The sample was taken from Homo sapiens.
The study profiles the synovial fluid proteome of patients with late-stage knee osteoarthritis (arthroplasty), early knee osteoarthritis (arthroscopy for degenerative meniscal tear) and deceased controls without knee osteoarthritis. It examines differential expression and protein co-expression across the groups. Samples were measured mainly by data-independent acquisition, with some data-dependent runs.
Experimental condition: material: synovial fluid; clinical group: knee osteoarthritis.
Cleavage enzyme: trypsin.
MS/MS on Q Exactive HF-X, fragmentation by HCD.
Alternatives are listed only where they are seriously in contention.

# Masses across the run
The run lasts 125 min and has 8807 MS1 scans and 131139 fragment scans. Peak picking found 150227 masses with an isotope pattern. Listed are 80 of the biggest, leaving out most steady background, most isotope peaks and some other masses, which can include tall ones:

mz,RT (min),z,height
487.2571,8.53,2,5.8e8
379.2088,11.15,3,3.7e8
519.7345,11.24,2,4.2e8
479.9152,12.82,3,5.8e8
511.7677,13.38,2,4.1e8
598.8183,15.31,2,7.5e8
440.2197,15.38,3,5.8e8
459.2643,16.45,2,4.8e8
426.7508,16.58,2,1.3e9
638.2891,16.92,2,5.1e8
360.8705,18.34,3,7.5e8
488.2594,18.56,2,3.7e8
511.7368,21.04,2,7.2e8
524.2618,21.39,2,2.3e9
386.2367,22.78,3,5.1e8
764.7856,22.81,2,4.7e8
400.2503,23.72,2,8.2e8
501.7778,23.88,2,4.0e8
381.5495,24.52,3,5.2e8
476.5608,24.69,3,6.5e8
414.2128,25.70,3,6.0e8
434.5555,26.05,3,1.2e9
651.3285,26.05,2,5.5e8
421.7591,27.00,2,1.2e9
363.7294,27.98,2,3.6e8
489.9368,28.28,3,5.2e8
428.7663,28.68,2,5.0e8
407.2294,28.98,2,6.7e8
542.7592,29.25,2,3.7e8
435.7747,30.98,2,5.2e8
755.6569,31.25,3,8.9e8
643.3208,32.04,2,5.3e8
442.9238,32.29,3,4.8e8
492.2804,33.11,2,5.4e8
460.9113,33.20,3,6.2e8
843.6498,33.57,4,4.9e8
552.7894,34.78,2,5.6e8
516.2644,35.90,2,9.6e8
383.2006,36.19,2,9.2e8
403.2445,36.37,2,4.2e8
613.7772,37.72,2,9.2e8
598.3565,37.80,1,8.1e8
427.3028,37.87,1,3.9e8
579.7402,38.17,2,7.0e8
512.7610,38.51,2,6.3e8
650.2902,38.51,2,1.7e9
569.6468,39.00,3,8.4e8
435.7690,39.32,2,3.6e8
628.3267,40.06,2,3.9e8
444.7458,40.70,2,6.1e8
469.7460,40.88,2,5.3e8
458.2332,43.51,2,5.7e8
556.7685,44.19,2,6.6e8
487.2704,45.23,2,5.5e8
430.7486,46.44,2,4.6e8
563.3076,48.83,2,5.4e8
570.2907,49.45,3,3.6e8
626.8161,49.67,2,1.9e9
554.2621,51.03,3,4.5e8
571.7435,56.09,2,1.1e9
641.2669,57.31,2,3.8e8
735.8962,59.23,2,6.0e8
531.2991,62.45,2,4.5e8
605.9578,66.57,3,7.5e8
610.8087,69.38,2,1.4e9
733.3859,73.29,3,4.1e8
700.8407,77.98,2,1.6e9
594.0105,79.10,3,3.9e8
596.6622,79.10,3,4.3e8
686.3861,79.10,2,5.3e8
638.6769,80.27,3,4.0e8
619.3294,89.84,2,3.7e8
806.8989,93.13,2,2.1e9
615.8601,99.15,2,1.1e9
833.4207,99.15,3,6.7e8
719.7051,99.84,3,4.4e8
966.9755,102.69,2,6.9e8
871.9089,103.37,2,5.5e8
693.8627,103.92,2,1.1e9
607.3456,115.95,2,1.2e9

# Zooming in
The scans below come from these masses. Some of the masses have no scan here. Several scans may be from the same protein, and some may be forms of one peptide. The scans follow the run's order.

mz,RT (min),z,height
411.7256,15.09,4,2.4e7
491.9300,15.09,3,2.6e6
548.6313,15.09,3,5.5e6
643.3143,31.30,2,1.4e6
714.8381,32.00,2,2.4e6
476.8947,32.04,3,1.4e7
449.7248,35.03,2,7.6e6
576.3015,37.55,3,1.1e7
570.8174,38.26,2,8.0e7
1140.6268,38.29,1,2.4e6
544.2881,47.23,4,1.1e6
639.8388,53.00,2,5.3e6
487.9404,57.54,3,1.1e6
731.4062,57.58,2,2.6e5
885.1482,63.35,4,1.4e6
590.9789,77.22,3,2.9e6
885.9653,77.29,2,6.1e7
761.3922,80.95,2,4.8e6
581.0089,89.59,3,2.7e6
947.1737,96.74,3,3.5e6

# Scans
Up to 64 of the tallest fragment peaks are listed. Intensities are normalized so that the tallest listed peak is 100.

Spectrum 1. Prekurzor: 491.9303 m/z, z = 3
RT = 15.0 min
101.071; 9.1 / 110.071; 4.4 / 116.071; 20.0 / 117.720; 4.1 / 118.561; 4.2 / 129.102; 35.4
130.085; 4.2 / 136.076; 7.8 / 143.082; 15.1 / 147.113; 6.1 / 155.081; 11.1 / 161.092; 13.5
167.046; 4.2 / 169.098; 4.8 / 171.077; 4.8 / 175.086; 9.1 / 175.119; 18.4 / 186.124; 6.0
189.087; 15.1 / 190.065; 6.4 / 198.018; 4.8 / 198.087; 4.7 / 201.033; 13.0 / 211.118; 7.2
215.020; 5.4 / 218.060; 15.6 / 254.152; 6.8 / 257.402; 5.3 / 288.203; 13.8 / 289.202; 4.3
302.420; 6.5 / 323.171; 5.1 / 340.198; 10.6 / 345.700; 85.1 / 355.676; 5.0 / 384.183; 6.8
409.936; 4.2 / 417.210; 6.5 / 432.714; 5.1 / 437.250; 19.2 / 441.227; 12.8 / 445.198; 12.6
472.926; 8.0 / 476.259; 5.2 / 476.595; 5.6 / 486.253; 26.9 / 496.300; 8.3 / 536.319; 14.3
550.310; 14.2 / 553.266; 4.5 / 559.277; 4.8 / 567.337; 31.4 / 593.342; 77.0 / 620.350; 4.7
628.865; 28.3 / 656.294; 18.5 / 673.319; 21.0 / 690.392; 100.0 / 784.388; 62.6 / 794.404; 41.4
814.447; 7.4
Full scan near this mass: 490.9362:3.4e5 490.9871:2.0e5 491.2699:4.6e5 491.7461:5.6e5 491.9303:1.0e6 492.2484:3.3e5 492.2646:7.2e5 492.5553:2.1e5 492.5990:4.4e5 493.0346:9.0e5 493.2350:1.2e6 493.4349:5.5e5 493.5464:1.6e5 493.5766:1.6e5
Peptide: GC[Carbamidomethyl]ARPNKPGVYVR
ID confidence: confident
Other contenders: none
From: Plasminogen (PLG, P00747)
Fragment annotation: 690.392: y6 | 345.700: y6(2+) | 593.342: y5 | 784.388: b7 | 628.865: y11(2+) | 486.253: precursor-NH3(3+) | 437.250: y3 | 656.294: b6 | 175.119: y1 | 218.060: b2 | 536.319: y4 | 441.227: b8(2+) | 445.198: b4 | 155.081: internal PG | 340.198: internal PNK | 496.300: internal RPNK | 472.926: y12(3+) | 136.076: imm Y | 384.183: b7-NH3(2+) | 254.152: internal PGV | 190.065: a2 | 432.714: b8-NH3(2+) | 620.350: y11-NH3(2+)

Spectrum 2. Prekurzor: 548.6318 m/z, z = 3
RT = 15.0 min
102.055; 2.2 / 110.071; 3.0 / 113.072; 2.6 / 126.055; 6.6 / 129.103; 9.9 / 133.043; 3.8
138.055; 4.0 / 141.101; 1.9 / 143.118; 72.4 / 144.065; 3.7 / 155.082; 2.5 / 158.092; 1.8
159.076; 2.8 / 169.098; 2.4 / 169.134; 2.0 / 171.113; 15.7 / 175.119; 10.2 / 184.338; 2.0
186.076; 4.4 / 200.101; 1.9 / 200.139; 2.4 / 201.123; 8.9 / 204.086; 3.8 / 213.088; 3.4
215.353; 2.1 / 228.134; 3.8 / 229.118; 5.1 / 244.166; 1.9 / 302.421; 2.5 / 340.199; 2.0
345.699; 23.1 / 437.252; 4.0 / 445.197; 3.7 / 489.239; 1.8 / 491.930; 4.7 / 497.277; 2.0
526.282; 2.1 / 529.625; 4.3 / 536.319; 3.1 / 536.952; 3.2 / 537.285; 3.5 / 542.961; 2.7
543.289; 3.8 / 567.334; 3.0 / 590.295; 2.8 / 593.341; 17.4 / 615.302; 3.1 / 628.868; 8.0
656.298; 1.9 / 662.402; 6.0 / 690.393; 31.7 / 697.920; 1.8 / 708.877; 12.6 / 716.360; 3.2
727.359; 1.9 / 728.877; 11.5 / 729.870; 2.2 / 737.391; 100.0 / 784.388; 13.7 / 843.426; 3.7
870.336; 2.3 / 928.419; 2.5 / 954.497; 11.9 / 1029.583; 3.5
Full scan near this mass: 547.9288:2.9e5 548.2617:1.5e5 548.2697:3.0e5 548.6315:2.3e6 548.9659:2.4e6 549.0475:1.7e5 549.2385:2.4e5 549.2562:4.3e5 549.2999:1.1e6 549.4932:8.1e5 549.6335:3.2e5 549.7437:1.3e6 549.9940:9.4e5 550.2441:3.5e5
Relative to scan 1, this peptide measures about 170.10 Da heavier. The two peak together, so the shorter may have broken off the longer in the ion source. Recurring here: scan 1's y1, y3, y4, y5, y6, y6(2+) and y11(2+). Moved by the same mass, divided by the ion's charge: scan 1's b4 to 615.302 (b6 here), b7 to 954.497 (b9 here), b8(2+) to 526.282 (b10(2+) here), y12(3+) to 529.625 (y14(3+) here).
Peptide: GLGC[Carbamidomethyl]ARPNKPGVYVR
ID confidence: confident
Other contenders: none
From: Plasminogen (PLG, P00747)
Fragment annotation: 737.391: y13(2+) | 143.118: a2 | 690.393: y6 | 345.699: y6(2+) | 593.341: y5 | 171.113: b2 | 708.877: y12(2+) | 954.497: b9 | 728.877: y13-NH3(2+) | 175.119: y1 | 628.868: y11(2+) | 491.930: y13(3+) | 529.625: y14(3+) | 437.252: y3 | 133.043: imm C(cam) | 228.134: b3 | 445.197: internal GC[Carbamidomethyl]AR | 1029.583: y9 | 536.319: y4 | 615.302: b6 | 542.961: precursor-NH3(3+) | 155.082: internal PG | 200.139: a3 | 526.282: b10(2+) | 340.199: internal PNK | 158.092: y1-NH3

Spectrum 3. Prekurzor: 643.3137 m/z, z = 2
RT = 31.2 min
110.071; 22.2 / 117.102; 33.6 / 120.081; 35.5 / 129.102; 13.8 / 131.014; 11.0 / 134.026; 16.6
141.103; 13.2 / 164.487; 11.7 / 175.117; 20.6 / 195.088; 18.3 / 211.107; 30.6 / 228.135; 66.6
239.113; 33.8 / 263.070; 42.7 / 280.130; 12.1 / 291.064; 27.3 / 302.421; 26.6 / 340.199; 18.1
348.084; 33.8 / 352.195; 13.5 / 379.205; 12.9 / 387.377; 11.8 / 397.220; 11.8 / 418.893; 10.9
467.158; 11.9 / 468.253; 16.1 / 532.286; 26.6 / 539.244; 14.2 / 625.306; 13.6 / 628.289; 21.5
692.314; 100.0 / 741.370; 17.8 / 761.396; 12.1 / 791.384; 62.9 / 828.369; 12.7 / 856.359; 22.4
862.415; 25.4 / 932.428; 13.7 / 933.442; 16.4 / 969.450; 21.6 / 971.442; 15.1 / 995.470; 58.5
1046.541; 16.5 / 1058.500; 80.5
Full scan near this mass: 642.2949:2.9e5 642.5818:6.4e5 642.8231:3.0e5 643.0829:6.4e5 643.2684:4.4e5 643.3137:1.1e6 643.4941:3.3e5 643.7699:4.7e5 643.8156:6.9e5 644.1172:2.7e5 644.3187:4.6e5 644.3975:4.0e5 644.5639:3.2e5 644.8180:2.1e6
Peptide: VQSTELC[Carbamidomethyl]AGHLA
ID confidence: confident
Other contenders: none
From: Plasminogen (PLG, P00747)
Fragment annotation: 1058.500: y10 | 228.135: b2 | 211.107: b2-NH3 | 110.071: imm H | 628.289: y6 | 340.199: y3 | 741.370: y7 | 468.253: y5 | 397.220: y4

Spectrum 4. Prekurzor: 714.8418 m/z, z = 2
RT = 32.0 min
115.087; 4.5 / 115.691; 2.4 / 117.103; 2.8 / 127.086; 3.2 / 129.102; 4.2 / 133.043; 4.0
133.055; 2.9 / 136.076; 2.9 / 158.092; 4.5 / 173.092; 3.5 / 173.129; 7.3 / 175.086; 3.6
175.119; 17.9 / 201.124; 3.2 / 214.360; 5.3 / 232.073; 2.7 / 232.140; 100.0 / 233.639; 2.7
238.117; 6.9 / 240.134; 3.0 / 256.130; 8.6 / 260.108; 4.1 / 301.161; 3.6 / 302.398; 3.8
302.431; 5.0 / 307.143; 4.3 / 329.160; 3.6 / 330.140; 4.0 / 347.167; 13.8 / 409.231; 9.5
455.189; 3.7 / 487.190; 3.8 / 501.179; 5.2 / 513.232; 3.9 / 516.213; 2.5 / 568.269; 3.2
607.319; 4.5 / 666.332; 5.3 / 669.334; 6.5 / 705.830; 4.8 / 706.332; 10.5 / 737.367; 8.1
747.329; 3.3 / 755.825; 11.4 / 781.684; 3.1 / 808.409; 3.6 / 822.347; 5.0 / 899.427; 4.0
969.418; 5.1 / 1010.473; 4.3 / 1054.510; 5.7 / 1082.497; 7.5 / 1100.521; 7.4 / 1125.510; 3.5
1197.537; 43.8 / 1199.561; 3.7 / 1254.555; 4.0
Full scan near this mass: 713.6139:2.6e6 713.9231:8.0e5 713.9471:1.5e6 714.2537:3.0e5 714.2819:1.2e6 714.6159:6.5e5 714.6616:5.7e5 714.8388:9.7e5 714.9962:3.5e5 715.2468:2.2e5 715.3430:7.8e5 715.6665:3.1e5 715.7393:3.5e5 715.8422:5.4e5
Peptide: VC[Carbamidomethyl]NRYEFLN[Deamidated]GR
ID confidence: confident
Other contenders: none
From: Plasminogen (PLG, P00747)
Fragment annotation: 232.140: y2 | 1197.537: b9 | 175.119: y1 | 347.167: y3 | 706.332: precursor-NH3(2+) | 1082.497: b8 | 1054.510: a8 | 969.418: b7 | 822.347: b6 | 705.830: precursor-H2O(2+) | 158.092: y1-NH3 | 607.319: y5 | 260.108: b2 | 133.043: imm C(cam) | 330.140: y3-NH3 | 1254.555: b10 | 899.427: y7 | 136.076: imm Y

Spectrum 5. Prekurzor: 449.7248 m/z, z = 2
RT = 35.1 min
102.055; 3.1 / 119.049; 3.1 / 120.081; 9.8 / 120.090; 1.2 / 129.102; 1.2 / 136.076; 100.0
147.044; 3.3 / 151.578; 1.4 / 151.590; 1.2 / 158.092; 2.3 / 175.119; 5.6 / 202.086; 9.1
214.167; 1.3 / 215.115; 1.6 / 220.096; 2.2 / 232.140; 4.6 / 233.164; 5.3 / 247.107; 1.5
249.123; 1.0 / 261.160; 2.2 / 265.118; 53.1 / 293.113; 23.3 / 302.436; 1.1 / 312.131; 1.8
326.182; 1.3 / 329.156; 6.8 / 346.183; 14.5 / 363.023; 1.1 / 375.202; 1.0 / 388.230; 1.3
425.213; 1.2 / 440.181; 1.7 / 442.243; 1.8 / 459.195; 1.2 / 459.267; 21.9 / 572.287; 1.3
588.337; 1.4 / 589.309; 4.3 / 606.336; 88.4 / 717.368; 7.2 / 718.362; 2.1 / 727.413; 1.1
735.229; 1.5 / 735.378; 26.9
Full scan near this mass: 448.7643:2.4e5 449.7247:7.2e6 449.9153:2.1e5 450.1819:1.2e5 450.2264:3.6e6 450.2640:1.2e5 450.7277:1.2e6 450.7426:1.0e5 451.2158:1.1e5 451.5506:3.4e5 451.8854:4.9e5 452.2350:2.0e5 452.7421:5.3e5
Peptide: YEFLNGR
ID confidence: confident
Other contenders: none
From: Plasminogen (PLG, P00747)
Fragment annotation: 136.076: imm Y | 606.336: y5 | 265.118: a2 | 735.378: y6 | 293.113: b2 | 459.267: y4 | 346.183: y3 | 120.081: imm F | 717.368: y6-H2O | 329.156: y3-NH3 | 175.119: y1 | 233.164: internal FL-CO | 232.140: y2 | 589.309: y5-NH3 | 102.055: imm E | 158.092: y1-NH3 | 261.160: internal FL | 442.243: y4-NH3 | 440.181: b3 | 215.115: y2-NH3 | 375.202: internal FLN

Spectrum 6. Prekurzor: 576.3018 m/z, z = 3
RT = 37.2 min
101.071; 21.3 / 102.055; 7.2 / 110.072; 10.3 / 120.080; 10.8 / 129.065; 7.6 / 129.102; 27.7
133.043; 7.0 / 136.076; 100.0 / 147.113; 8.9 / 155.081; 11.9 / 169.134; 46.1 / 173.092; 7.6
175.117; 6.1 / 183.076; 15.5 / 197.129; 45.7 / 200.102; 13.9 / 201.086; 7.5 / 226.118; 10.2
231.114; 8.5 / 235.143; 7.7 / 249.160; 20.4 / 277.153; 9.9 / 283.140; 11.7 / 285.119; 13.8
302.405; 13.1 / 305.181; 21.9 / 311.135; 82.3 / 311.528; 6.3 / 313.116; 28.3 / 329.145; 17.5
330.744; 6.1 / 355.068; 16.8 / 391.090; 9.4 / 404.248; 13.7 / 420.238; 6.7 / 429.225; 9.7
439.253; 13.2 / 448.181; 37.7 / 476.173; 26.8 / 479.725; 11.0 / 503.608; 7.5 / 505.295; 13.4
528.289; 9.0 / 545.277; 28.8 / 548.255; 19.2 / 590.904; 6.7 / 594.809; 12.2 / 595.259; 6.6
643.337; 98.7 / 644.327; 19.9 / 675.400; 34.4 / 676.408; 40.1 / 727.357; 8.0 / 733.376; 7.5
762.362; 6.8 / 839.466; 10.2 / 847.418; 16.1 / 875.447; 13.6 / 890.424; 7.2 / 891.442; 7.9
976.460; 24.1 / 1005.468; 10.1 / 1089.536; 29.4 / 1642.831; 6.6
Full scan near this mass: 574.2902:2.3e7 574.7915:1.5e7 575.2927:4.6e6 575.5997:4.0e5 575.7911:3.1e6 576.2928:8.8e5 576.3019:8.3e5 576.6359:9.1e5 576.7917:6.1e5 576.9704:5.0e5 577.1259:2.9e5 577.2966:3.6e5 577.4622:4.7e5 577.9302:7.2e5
Peptide: EAQLPVIENK[Carbamidomethyl]VC[Carbamidomethyl]NR
ID confidence: fairly confident
Other contenders: none
From: Plasminogen (PLG, P00747)
Fragment annotation: 643.337: y10(2+) | 311.135: b3-H2O | 1089.536: y8 | 545.277: y8(2+) | 976.460: y7 | 101.071: imm Q | 548.255: y4 | 329.145: b3 | 847.418: y6 | 183.076: b2-H2O | 439.253: internal PVIE | 594.809: y9(2+) | 479.725: y7-H2O(2+) | 173.092: a2 | 733.376: y5 | 201.086: b2 | 102.055: a1 | 133.043: imm C(cam) | 175.117: y1

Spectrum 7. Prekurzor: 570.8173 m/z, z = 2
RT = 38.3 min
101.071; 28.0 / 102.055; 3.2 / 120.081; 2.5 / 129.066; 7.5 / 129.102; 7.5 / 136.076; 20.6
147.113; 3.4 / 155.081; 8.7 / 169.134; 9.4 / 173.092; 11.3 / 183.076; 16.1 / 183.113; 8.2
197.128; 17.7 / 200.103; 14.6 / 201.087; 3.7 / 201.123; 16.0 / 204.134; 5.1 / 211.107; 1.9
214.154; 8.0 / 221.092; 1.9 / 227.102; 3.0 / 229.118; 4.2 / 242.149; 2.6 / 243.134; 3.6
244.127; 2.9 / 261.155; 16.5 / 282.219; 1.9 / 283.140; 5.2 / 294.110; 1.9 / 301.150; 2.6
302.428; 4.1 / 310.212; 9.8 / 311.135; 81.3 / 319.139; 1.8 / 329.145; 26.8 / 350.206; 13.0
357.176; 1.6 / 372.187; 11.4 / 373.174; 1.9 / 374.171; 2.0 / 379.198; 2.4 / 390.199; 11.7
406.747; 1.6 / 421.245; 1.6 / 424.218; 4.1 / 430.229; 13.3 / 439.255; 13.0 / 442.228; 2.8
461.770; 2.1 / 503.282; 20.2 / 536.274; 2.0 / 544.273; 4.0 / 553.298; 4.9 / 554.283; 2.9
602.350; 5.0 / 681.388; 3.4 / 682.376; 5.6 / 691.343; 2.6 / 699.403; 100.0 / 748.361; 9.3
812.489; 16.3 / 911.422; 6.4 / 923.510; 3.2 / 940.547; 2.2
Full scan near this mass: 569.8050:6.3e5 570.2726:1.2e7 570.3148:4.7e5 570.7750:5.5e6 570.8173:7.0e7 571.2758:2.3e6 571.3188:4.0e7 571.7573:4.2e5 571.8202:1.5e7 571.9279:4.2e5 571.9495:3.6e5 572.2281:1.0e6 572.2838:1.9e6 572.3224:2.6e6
Compared with scan 6, this peptide measures about 586.26 Da lighter. Recurring here: scan 6's b2 and b3. Moved by the same mass, divided by the ion's charge: scan 6's y5 to 147.113 (y1 here), y6 to 261.155 (y2 here), y7 to 390.199 (y3 here), y8 to 503.282 (y4 here), y10(2+) to 350.206 (y6(2+) here).
Peptide: EAQLPVIENK
ID confidence: confident
Other contenders: none
From: Plasminogen (PLG, P00747)
Fragment annotation: 699.403: y6 | 311.135: b3-H2O | 101.071: imm Q | 329.145: b3 | 503.282: y4 | 197.128: internal PV | 261.155: y2 | 812.489: y7 | 183.076: b2-H2O | 200.103: internal AQ | 439.255: internal PVIE | 350.206: y6(2+) | 390.199: y3 | 372.187: y3-H2O | 173.092: a2 | 310.212: internal LPV | 169.134: internal PV-CO | 214.154: internal QL-CO | 129.102: y1-H2O | 682.376: y6-NH3 | 602.350: y5 | 553.298: internal PVIEN | 424.218: b4-H2O | 201.087: b2 | 243.134: internal IE | 147.113: y1 | 681.388: y6-H2O | 102.055: a1 | 244.127: y2-NH3 | 442.228: b4 | 301.150: a3 | 242.149: internal QL | 940.547: y8 | 461.770: y8-H2O(2+) | 373.174: y3-NH3 | 406.747: y7(2+) | 357.176: internal IEN

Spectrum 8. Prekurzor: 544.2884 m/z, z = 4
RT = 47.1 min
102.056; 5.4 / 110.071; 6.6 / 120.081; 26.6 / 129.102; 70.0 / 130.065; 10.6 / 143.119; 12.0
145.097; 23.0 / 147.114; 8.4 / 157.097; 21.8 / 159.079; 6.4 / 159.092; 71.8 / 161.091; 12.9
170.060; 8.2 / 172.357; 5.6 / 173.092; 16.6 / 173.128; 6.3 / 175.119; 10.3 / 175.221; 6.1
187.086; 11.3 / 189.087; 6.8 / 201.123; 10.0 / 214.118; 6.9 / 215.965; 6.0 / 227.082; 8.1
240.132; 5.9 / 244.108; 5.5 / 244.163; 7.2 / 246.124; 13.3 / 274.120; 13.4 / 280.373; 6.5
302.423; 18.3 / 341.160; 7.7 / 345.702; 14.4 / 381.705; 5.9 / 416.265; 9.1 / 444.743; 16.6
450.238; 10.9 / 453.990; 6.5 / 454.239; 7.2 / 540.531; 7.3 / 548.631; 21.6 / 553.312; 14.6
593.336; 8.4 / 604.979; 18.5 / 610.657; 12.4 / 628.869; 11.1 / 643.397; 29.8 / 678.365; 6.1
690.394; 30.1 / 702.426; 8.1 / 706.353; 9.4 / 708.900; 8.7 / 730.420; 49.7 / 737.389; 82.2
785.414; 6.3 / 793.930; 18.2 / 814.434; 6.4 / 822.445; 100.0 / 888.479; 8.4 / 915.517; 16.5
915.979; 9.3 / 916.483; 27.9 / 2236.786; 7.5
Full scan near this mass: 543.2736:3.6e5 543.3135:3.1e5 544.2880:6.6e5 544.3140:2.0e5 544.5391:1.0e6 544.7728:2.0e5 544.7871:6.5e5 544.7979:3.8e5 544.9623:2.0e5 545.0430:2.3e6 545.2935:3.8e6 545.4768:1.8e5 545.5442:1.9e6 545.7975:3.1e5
Relative to scan 2, this peptide measures about 530.25 Da heavier. Recurring here: scan 2's y1, y5, y6, y6(2+), y11(2+) and y13(2+).
Peptide: GVTSWGLGC[Carbamidomethyl]ARPNKPGVYVR
ID confidence: fairly confident
Other contenders: none
From: Plasminogen (PLG, P00747)
Fragment annotation: 822.445: y15(2+) | 737.389: y13(2+) | 159.092: imm W | 129.102: a2 | 690.394: y6 | 157.097: b2 | 548.631: y15(3+) | 793.930: y14(2+) | 345.702: y6(2+) | 274.120: internal SW | 246.124: internal SW-CO | 161.091: internal TS-CO | 610.657: y16(3+) | 628.869: y11(2+) | 175.119: y1 | 201.123: internal VT | 593.336: y5 | 189.087: internal TS | 785.414: y14-NH3(2+) | 173.128: internal VT-CO | 240.132: b3-H2O | 244.108: internal WG

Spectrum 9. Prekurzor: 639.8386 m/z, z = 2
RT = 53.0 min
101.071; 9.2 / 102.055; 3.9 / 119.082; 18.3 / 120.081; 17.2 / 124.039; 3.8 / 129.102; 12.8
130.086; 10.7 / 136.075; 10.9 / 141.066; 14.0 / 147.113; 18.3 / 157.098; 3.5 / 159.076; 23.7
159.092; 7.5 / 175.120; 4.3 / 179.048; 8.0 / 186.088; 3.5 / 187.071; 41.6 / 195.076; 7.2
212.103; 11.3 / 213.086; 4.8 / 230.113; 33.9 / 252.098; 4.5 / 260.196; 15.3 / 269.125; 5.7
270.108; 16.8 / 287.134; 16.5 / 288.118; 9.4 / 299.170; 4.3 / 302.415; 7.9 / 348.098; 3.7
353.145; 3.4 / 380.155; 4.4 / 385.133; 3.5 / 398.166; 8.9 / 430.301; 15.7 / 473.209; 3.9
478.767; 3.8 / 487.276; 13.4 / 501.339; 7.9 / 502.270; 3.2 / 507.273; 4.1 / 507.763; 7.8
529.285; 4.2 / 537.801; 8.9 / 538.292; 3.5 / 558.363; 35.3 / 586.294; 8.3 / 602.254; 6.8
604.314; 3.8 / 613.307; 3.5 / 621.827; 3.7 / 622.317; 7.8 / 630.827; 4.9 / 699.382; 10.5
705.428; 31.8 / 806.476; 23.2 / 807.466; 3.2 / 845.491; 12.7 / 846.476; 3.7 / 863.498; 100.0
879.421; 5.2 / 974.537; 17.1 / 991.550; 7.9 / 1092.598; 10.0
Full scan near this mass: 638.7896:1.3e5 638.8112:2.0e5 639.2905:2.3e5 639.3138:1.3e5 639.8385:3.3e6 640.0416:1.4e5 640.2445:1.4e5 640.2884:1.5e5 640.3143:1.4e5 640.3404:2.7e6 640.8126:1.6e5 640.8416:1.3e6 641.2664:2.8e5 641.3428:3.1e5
Peptide: GETQGTFGAGLLK
ID confidence: confident
Other contenders: none
From: Plasminogen (PLG, P00747)
Fragment annotation: 863.498: y9 | 187.071: b2 | 558.363: y6 | 230.113: internal TQ | 705.428: y7 | 159.076: a2 | 806.476: y8 | 147.113: y1 | 120.081: imm F | 974.537: y10-NH3 | 270.108: b3-H2O | 287.134: internal TQG | 430.301: y4 | 260.196: y2 | 487.276: y10-H2O(2+) | 129.102: y1-H2O | 845.491: y9-H2O | 212.103: internal TQ-H2O | 130.086: y1-NH3 | 1092.598: y11 | 288.118: b3 | 101.071: imm Q | 398.166: b4-H2O | 537.801: y11-H2O(2+) | 501.339: y5 | 991.550: y10 | 269.125: internal TQG-H2O | 630.827: precursor-H2O(2+) | 299.170: internal GAGL | 102.055: imm E | 846.476: y9-NH3 | 538.292: y11-NH3(2+) | 186.088: internal QG

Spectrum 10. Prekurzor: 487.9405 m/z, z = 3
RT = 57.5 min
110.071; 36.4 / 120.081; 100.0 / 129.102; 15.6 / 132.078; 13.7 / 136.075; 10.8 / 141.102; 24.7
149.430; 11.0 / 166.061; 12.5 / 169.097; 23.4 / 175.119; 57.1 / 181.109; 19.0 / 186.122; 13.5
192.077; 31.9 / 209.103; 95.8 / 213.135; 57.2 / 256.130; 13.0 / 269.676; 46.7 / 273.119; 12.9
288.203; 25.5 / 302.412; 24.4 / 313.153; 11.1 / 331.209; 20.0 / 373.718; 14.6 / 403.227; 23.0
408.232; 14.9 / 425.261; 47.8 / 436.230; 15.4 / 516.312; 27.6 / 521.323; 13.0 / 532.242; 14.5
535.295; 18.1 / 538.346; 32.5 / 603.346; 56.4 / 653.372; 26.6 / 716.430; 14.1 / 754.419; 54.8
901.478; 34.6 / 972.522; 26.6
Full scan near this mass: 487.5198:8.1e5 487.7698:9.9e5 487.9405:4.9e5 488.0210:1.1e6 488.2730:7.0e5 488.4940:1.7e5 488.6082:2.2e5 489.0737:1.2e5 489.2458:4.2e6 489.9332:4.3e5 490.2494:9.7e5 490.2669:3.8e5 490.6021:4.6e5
Peptide: GVSAFGQVISLDLR
ID confidence: confident
Other contenders: none
From: tRNA pseudouridine(38/39) synthase (PUS3, Q9BZE2)
Fragment annotation: 120.081: imm F | 175.119: y1 | 603.346: y5 | 516.312: y4 | 288.203: y2 | 403.227: y3 | 129.102: a2 | 716.430: y6

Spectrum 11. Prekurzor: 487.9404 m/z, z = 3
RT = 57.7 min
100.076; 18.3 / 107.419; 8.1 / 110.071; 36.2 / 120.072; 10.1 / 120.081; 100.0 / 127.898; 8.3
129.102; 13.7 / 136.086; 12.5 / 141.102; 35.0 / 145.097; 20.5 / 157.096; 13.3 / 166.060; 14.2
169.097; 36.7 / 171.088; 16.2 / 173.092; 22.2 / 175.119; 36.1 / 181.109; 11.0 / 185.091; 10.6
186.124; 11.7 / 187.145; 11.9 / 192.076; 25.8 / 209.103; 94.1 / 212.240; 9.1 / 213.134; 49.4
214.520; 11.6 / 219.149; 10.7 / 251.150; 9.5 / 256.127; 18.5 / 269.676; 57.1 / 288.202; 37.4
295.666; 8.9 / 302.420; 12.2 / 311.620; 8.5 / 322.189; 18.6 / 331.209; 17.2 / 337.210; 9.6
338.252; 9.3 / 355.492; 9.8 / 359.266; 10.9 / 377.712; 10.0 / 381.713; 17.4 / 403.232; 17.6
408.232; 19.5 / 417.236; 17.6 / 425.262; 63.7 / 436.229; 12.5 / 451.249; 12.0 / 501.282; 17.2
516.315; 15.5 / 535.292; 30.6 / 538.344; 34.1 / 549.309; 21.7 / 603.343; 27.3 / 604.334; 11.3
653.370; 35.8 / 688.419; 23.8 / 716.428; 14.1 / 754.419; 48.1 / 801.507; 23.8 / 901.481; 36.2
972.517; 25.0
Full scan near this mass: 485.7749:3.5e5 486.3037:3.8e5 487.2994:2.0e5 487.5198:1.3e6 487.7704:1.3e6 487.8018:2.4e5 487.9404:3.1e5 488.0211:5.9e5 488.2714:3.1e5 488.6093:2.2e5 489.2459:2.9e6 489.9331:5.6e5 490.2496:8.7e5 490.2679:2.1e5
Same precursor as scan 10 and at about the same time. Recurring here: that scan's y1, y2, y3, y4, y5 and y6.
Peptide: GVSAFGQVISLDLR
ID confidence: confident
Other contenders: none
From: tRNA pseudouridine(38/39) synthase (PUS3, Q9BZE2)
Fragment annotation: 120.081: imm F | 288.202: y2 | 175.119: y1 | 653.370: y12(2+) | 603.343: y5 | 403.232: y3 | 516.315: y4 | 716.428: y6 | 129.102: a2 | 157.096: b2

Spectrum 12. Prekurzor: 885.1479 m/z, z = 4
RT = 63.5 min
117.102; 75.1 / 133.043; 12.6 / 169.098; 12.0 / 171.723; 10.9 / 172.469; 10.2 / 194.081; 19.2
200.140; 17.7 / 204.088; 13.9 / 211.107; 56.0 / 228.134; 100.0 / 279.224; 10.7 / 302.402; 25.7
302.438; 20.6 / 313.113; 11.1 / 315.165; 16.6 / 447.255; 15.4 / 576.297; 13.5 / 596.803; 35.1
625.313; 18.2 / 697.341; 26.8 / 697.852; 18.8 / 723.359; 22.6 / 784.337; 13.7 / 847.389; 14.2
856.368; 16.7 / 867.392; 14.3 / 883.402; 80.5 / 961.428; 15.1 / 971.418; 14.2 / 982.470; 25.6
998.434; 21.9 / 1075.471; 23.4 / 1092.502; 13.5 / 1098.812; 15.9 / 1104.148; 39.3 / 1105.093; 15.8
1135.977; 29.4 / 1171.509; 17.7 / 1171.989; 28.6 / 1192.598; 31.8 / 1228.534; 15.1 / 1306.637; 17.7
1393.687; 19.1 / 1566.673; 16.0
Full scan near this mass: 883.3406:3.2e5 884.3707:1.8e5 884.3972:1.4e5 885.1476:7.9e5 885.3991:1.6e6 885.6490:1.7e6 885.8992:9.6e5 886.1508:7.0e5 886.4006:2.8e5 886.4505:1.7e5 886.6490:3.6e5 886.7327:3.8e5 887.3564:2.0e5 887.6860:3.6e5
Peptide: VQSTELC[Carbamidomethyl]AGHLAGGTDSC[Carbamidomethyl]QGDSGGPLVC[Carbamidomethyl]FEK[Carbamidomethyl]DK
ID confidence: doubtful
Other contenders: none
From: Plasminogen (PLG, P00747), if the peptide is right
Fragment annotation: 228.134: b2 | 883.402: y6 | 211.107: b2-NH3 | 1104.148: y31(3+) | 596.803: y9(2+) | 1192.598: y9 | 1135.977: y21(2+) | 697.341: y12(2+) | 982.470: y7 | 723.359: y5 | 998.434: y28(3+) | 1393.687: y12 | 625.313: y10(2+) | 1171.509: y22(2+) | 1306.637: y11 | 200.140: a2 | 315.165: b3 | 447.255: y3 | 847.389: y15(2+) | 576.297: y4 | 133.043: imm C(cam)

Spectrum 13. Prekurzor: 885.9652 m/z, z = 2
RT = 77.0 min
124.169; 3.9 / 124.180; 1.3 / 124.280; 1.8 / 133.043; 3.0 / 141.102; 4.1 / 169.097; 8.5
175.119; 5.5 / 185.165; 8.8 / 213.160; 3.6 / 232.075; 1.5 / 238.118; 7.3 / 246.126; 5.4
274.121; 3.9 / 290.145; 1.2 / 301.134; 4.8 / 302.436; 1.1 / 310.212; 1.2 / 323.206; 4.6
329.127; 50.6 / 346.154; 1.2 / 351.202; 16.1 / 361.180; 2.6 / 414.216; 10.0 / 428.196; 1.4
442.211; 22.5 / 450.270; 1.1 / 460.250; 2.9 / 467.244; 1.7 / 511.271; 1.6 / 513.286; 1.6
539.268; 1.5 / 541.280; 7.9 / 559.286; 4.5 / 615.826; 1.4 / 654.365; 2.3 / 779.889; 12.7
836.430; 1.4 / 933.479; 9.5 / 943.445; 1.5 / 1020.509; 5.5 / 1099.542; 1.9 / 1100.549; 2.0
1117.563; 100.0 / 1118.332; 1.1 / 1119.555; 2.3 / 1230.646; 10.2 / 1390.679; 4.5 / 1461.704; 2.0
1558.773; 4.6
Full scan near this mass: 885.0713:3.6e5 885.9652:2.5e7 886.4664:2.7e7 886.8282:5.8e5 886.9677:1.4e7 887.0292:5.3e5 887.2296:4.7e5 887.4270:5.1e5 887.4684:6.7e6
Peptide: VIPAC[Carbamidomethyl]LPSPNYVVADR
ID confidence: confident
Other contenders: none
From: Plasminogen (PLG, P00747)
Fragment annotation: 1117.563: y10 | 329.127: internal PAC[Carbamidomethyl] | 442.211: internal IPAC[Carbamidomethyl] | 779.889: y14(2+) | 1230.646: y11 | 933.479: y8 | 185.165: a2 | 169.097: internal PA | 541.280: b5 | 1020.509: y9 | 175.119: y1 | 246.126: internal C[Carbamidomethyl]L-CO | 1558.773: y14 | 559.286: y10(2+) | 1390.679: y12 | 141.102: internal PA-CO | 274.121: internal C[Carbamidomethyl]L | 213.160: b2 | 133.043: imm C(cam) | 460.250: y4 | 361.180: y3 | 654.365: b6 | 1100.549: y10-H2O M+1 | 1461.704: y13 | 1099.542: y10-H2O | 467.244: y8(2+) | 513.286: a5 | 232.075: internal AC[Carbamidomethyl] | 539.268: internal PAC[Carbamidomethyl]LP | 836.430: y7 | 615.826: y11(2+) | 290.145: y2 | 310.212: b3

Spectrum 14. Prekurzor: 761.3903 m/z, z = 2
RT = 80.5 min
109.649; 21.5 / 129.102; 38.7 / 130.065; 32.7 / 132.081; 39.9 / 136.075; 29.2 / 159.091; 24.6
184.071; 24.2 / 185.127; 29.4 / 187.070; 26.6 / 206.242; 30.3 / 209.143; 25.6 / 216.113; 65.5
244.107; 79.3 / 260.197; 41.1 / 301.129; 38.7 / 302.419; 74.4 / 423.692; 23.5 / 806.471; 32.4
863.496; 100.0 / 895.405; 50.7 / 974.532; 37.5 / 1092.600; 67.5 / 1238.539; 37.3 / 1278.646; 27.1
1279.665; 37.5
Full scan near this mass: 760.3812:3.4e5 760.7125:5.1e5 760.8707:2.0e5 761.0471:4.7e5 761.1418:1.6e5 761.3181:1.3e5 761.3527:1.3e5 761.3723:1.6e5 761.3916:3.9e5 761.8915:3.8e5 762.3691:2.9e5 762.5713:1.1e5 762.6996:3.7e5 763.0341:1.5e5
Relative to scan 9, this peptide measures about 243.10 Da heavier. Recurring here: scan 9's y2, y8, y9 and y11.
Peptide: GWGETQGTFGAGLLK
ID confidence: fairly confident
Other contenders: none
From: Plasminogen (PLG, P00747)
Fragment annotation: 863.496: y9 | 244.107: b2 | 1092.600: y11 | 216.113: a2 | 260.197: y2 | 129.102: y1-H2O | 301.129: b3 | 974.532: y10-NH3 | 806.471: y8 | 187.070: internal GE | 159.091: imm W

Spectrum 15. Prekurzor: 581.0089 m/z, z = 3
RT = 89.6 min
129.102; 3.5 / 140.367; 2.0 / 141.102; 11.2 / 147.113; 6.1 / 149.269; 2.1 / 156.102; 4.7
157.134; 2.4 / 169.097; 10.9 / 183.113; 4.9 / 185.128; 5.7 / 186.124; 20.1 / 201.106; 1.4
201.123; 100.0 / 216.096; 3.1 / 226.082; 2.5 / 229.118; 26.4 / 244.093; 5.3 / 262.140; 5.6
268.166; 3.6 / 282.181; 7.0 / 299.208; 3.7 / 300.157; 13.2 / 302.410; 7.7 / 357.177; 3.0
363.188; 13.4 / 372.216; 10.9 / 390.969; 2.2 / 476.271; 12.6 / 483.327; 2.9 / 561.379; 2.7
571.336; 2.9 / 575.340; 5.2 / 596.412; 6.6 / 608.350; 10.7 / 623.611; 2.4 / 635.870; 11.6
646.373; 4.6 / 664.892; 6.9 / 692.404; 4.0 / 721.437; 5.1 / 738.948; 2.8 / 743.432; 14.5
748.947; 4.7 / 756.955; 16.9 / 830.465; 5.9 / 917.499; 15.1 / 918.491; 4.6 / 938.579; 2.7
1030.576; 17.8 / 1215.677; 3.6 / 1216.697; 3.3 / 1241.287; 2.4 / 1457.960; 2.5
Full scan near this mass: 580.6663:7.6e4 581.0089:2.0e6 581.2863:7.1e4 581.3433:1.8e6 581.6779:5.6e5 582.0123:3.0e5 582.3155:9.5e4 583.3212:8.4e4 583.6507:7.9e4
Peptide: DIALLK[Carbamidomethyl]LSSPAVITDK
ID confidence: fairly confident
Other contenders: none
From: Plasminogen (PLG, P00747)
Fragment annotation: 201.123: a2 | 229.118: b2 | 1030.576: y10 | 756.955: y14(2+) | 917.499: y9 | 743.432: y7 | 363.188: y3 | 300.157: b3 | 476.271: y4 | 141.102: internal PA-CO | 372.216: y7(2+) | 169.097: internal PA | 608.350: y11(2+) | 664.892: y12(2+) | 147.113: y1 | 830.465: y8 | 185.128: internal IA | 262.140: y2 | 575.340: y5 | 721.437: y13(2+) | 646.373: y6 | 299.208: internal LK[Carbamidomethyl] | 268.166: internal PAV | 129.102: y1-H2O | 483.327: internal ALLK[Carbamidomethyl] | 157.134: internal IA-CO

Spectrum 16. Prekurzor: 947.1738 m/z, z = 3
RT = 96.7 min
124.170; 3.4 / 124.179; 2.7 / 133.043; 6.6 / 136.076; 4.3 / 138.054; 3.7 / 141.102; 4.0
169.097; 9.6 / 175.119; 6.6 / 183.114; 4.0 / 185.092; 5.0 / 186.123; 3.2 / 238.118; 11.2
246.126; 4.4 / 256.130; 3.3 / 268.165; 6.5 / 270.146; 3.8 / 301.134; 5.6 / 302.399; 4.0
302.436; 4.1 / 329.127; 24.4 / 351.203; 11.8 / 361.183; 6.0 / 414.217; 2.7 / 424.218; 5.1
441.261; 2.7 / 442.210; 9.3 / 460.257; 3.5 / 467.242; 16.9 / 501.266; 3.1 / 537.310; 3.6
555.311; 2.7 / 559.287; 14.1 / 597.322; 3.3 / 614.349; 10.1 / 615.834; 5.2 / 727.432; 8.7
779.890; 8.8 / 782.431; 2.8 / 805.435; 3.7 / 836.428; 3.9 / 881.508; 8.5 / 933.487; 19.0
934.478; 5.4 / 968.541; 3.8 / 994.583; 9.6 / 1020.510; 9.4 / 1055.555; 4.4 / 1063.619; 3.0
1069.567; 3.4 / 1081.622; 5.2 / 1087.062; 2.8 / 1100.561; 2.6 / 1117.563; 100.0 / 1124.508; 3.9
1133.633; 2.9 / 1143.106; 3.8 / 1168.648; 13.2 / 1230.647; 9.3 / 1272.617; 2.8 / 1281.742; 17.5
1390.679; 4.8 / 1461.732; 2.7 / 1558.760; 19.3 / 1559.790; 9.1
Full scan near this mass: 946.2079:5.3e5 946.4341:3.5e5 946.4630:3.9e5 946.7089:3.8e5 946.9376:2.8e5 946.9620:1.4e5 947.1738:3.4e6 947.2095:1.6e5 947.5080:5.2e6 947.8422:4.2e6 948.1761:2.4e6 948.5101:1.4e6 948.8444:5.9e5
Against scan 13, this peptide measures about 1068.58 Da heavier. Shared peaks include scan 13's y10, y10(2+), y11, y11(2+), y12, y13, y14 and y14(2+). Shifted by that mass: scan 13's b2 to 1281.742 (b12 here).
Peptide: LSSPAVITDK[Carbamidomethyl]VIPAC[Carbamidomethyl]LPSPNYVVADR
ID confidence: leaning
Other contenders: LSSPAVITD[Carbamidomethyl]KVIPAC[Carbamidomethyl]LPSPNYVVADR (doubtful)
The peaks do not settle the modification site.
From: Plasminogen (PLG, P00747), if the peptide is right
Fragment annotation (first sequence): 1117.563: y10 | 329.127: internal PAC[Carbamidomethyl] | 1558.760: y14 | 933.487: y8 | 1281.742: b12 | 467.242: y8(2+) | 559.287: y10(2+) | 1168.648: b11 | 238.118: internal SPA-H2O | 169.097: internal PA | 1020.510: y9 | 442.210: internal IPAC[Carbamidomethyl] | 1230.647: y11 | 779.890: y14(2+) | 175.119: y1 | 133.043: imm C(cam) | 268.165: internal PAV | 361.183: y3 | 615.834: y11(2+) | 185.092: internal SP | 1390.679: y12 | 136.076: imm Y | 141.102: internal PA-CO | 183.114: b2-H2O | 836.428: y7 | 1143.106: y20(2+) | 270.146: b3-H2O | 805.435: b15(2+) | 537.310: b6-H2O | 460.257: y4 | 256.130: internal SPA | 597.322: internal PAVITD | 501.266: internal TDK[Carbamidomethyl]V | 555.311: b6 | 1461.732: y13

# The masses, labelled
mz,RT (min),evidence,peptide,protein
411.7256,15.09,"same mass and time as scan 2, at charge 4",GLGC[Carbamidomethyl]ARPNKPGVYVR,PLG
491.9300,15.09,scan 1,GC[Carbamidomethyl]ARPNKPGVYVR,PLG
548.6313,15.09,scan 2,GLGC[Carbamidomethyl]ARPNKPGVYVR,PLG
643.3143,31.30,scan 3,VQSTELC[Carbamidomethyl]AGHLA,PLG
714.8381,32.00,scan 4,VC[Carbamidomethyl]NRYEFLN[Deamidated]GR,PLG
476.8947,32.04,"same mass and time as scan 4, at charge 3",VC[Carbamidomethyl]NRYEFLN[Deamidated]GR,PLG
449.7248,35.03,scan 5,YEFLNGR,PLG
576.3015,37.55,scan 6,EAQLPVIENK[Carbamidomethyl]VC[Carbamidomethyl]NR,PLG
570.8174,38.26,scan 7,EAQLPVIENK,PLG
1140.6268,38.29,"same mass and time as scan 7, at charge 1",EAQLPVIENK,PLG
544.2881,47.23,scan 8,GVTSWGLGC[Carbamidomethyl]ARPNKPGVYVR,PLG
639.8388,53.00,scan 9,GETQGTFGAGLLK,PLG
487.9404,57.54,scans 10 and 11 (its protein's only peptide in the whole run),GVSAFGQVISLDLR,PUS3 (rests on one peptide)
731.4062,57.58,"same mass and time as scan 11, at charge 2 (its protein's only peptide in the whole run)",GVSAFGQVISLDLR,PUS3 (rests on one peptide)
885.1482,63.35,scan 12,VQSTELC[Carbamidomethyl]AGHLAGGTDSC[Carbamidomethyl]QGDSGGPLVC[Carbamidomethyl]FEK[Carbamidomethyl]DK (only a guess),"PLG, if the peptide is right"
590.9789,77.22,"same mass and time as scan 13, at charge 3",VIPAC[Carbamidomethyl]LPSPNYVVADR,PLG
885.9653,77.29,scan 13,VIPAC[Carbamidomethyl]LPSPNYVVADR,PLG
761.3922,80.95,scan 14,GWGETQGTFGAGLLK,PLG
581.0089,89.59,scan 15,DIALLK[Carbamidomethyl]LSSPAVITDK,PLG
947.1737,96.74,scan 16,LSSPAVITDK[Carbamidomethyl]VIPAC[Carbamidomethyl]LPSPNYVVADR (uncertain),"PLG, if the peptide is right"

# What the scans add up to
- Scans 1, 2, 3, 4, 5, 6, 7, 8, 9, 13, 14 and 15: 12 peptides of Plasminogen (PLG, P00747). These scans cover residues 665-696, 703-750 and 776-795 of its 810 residues. Scans 12 and 16 may belong here too.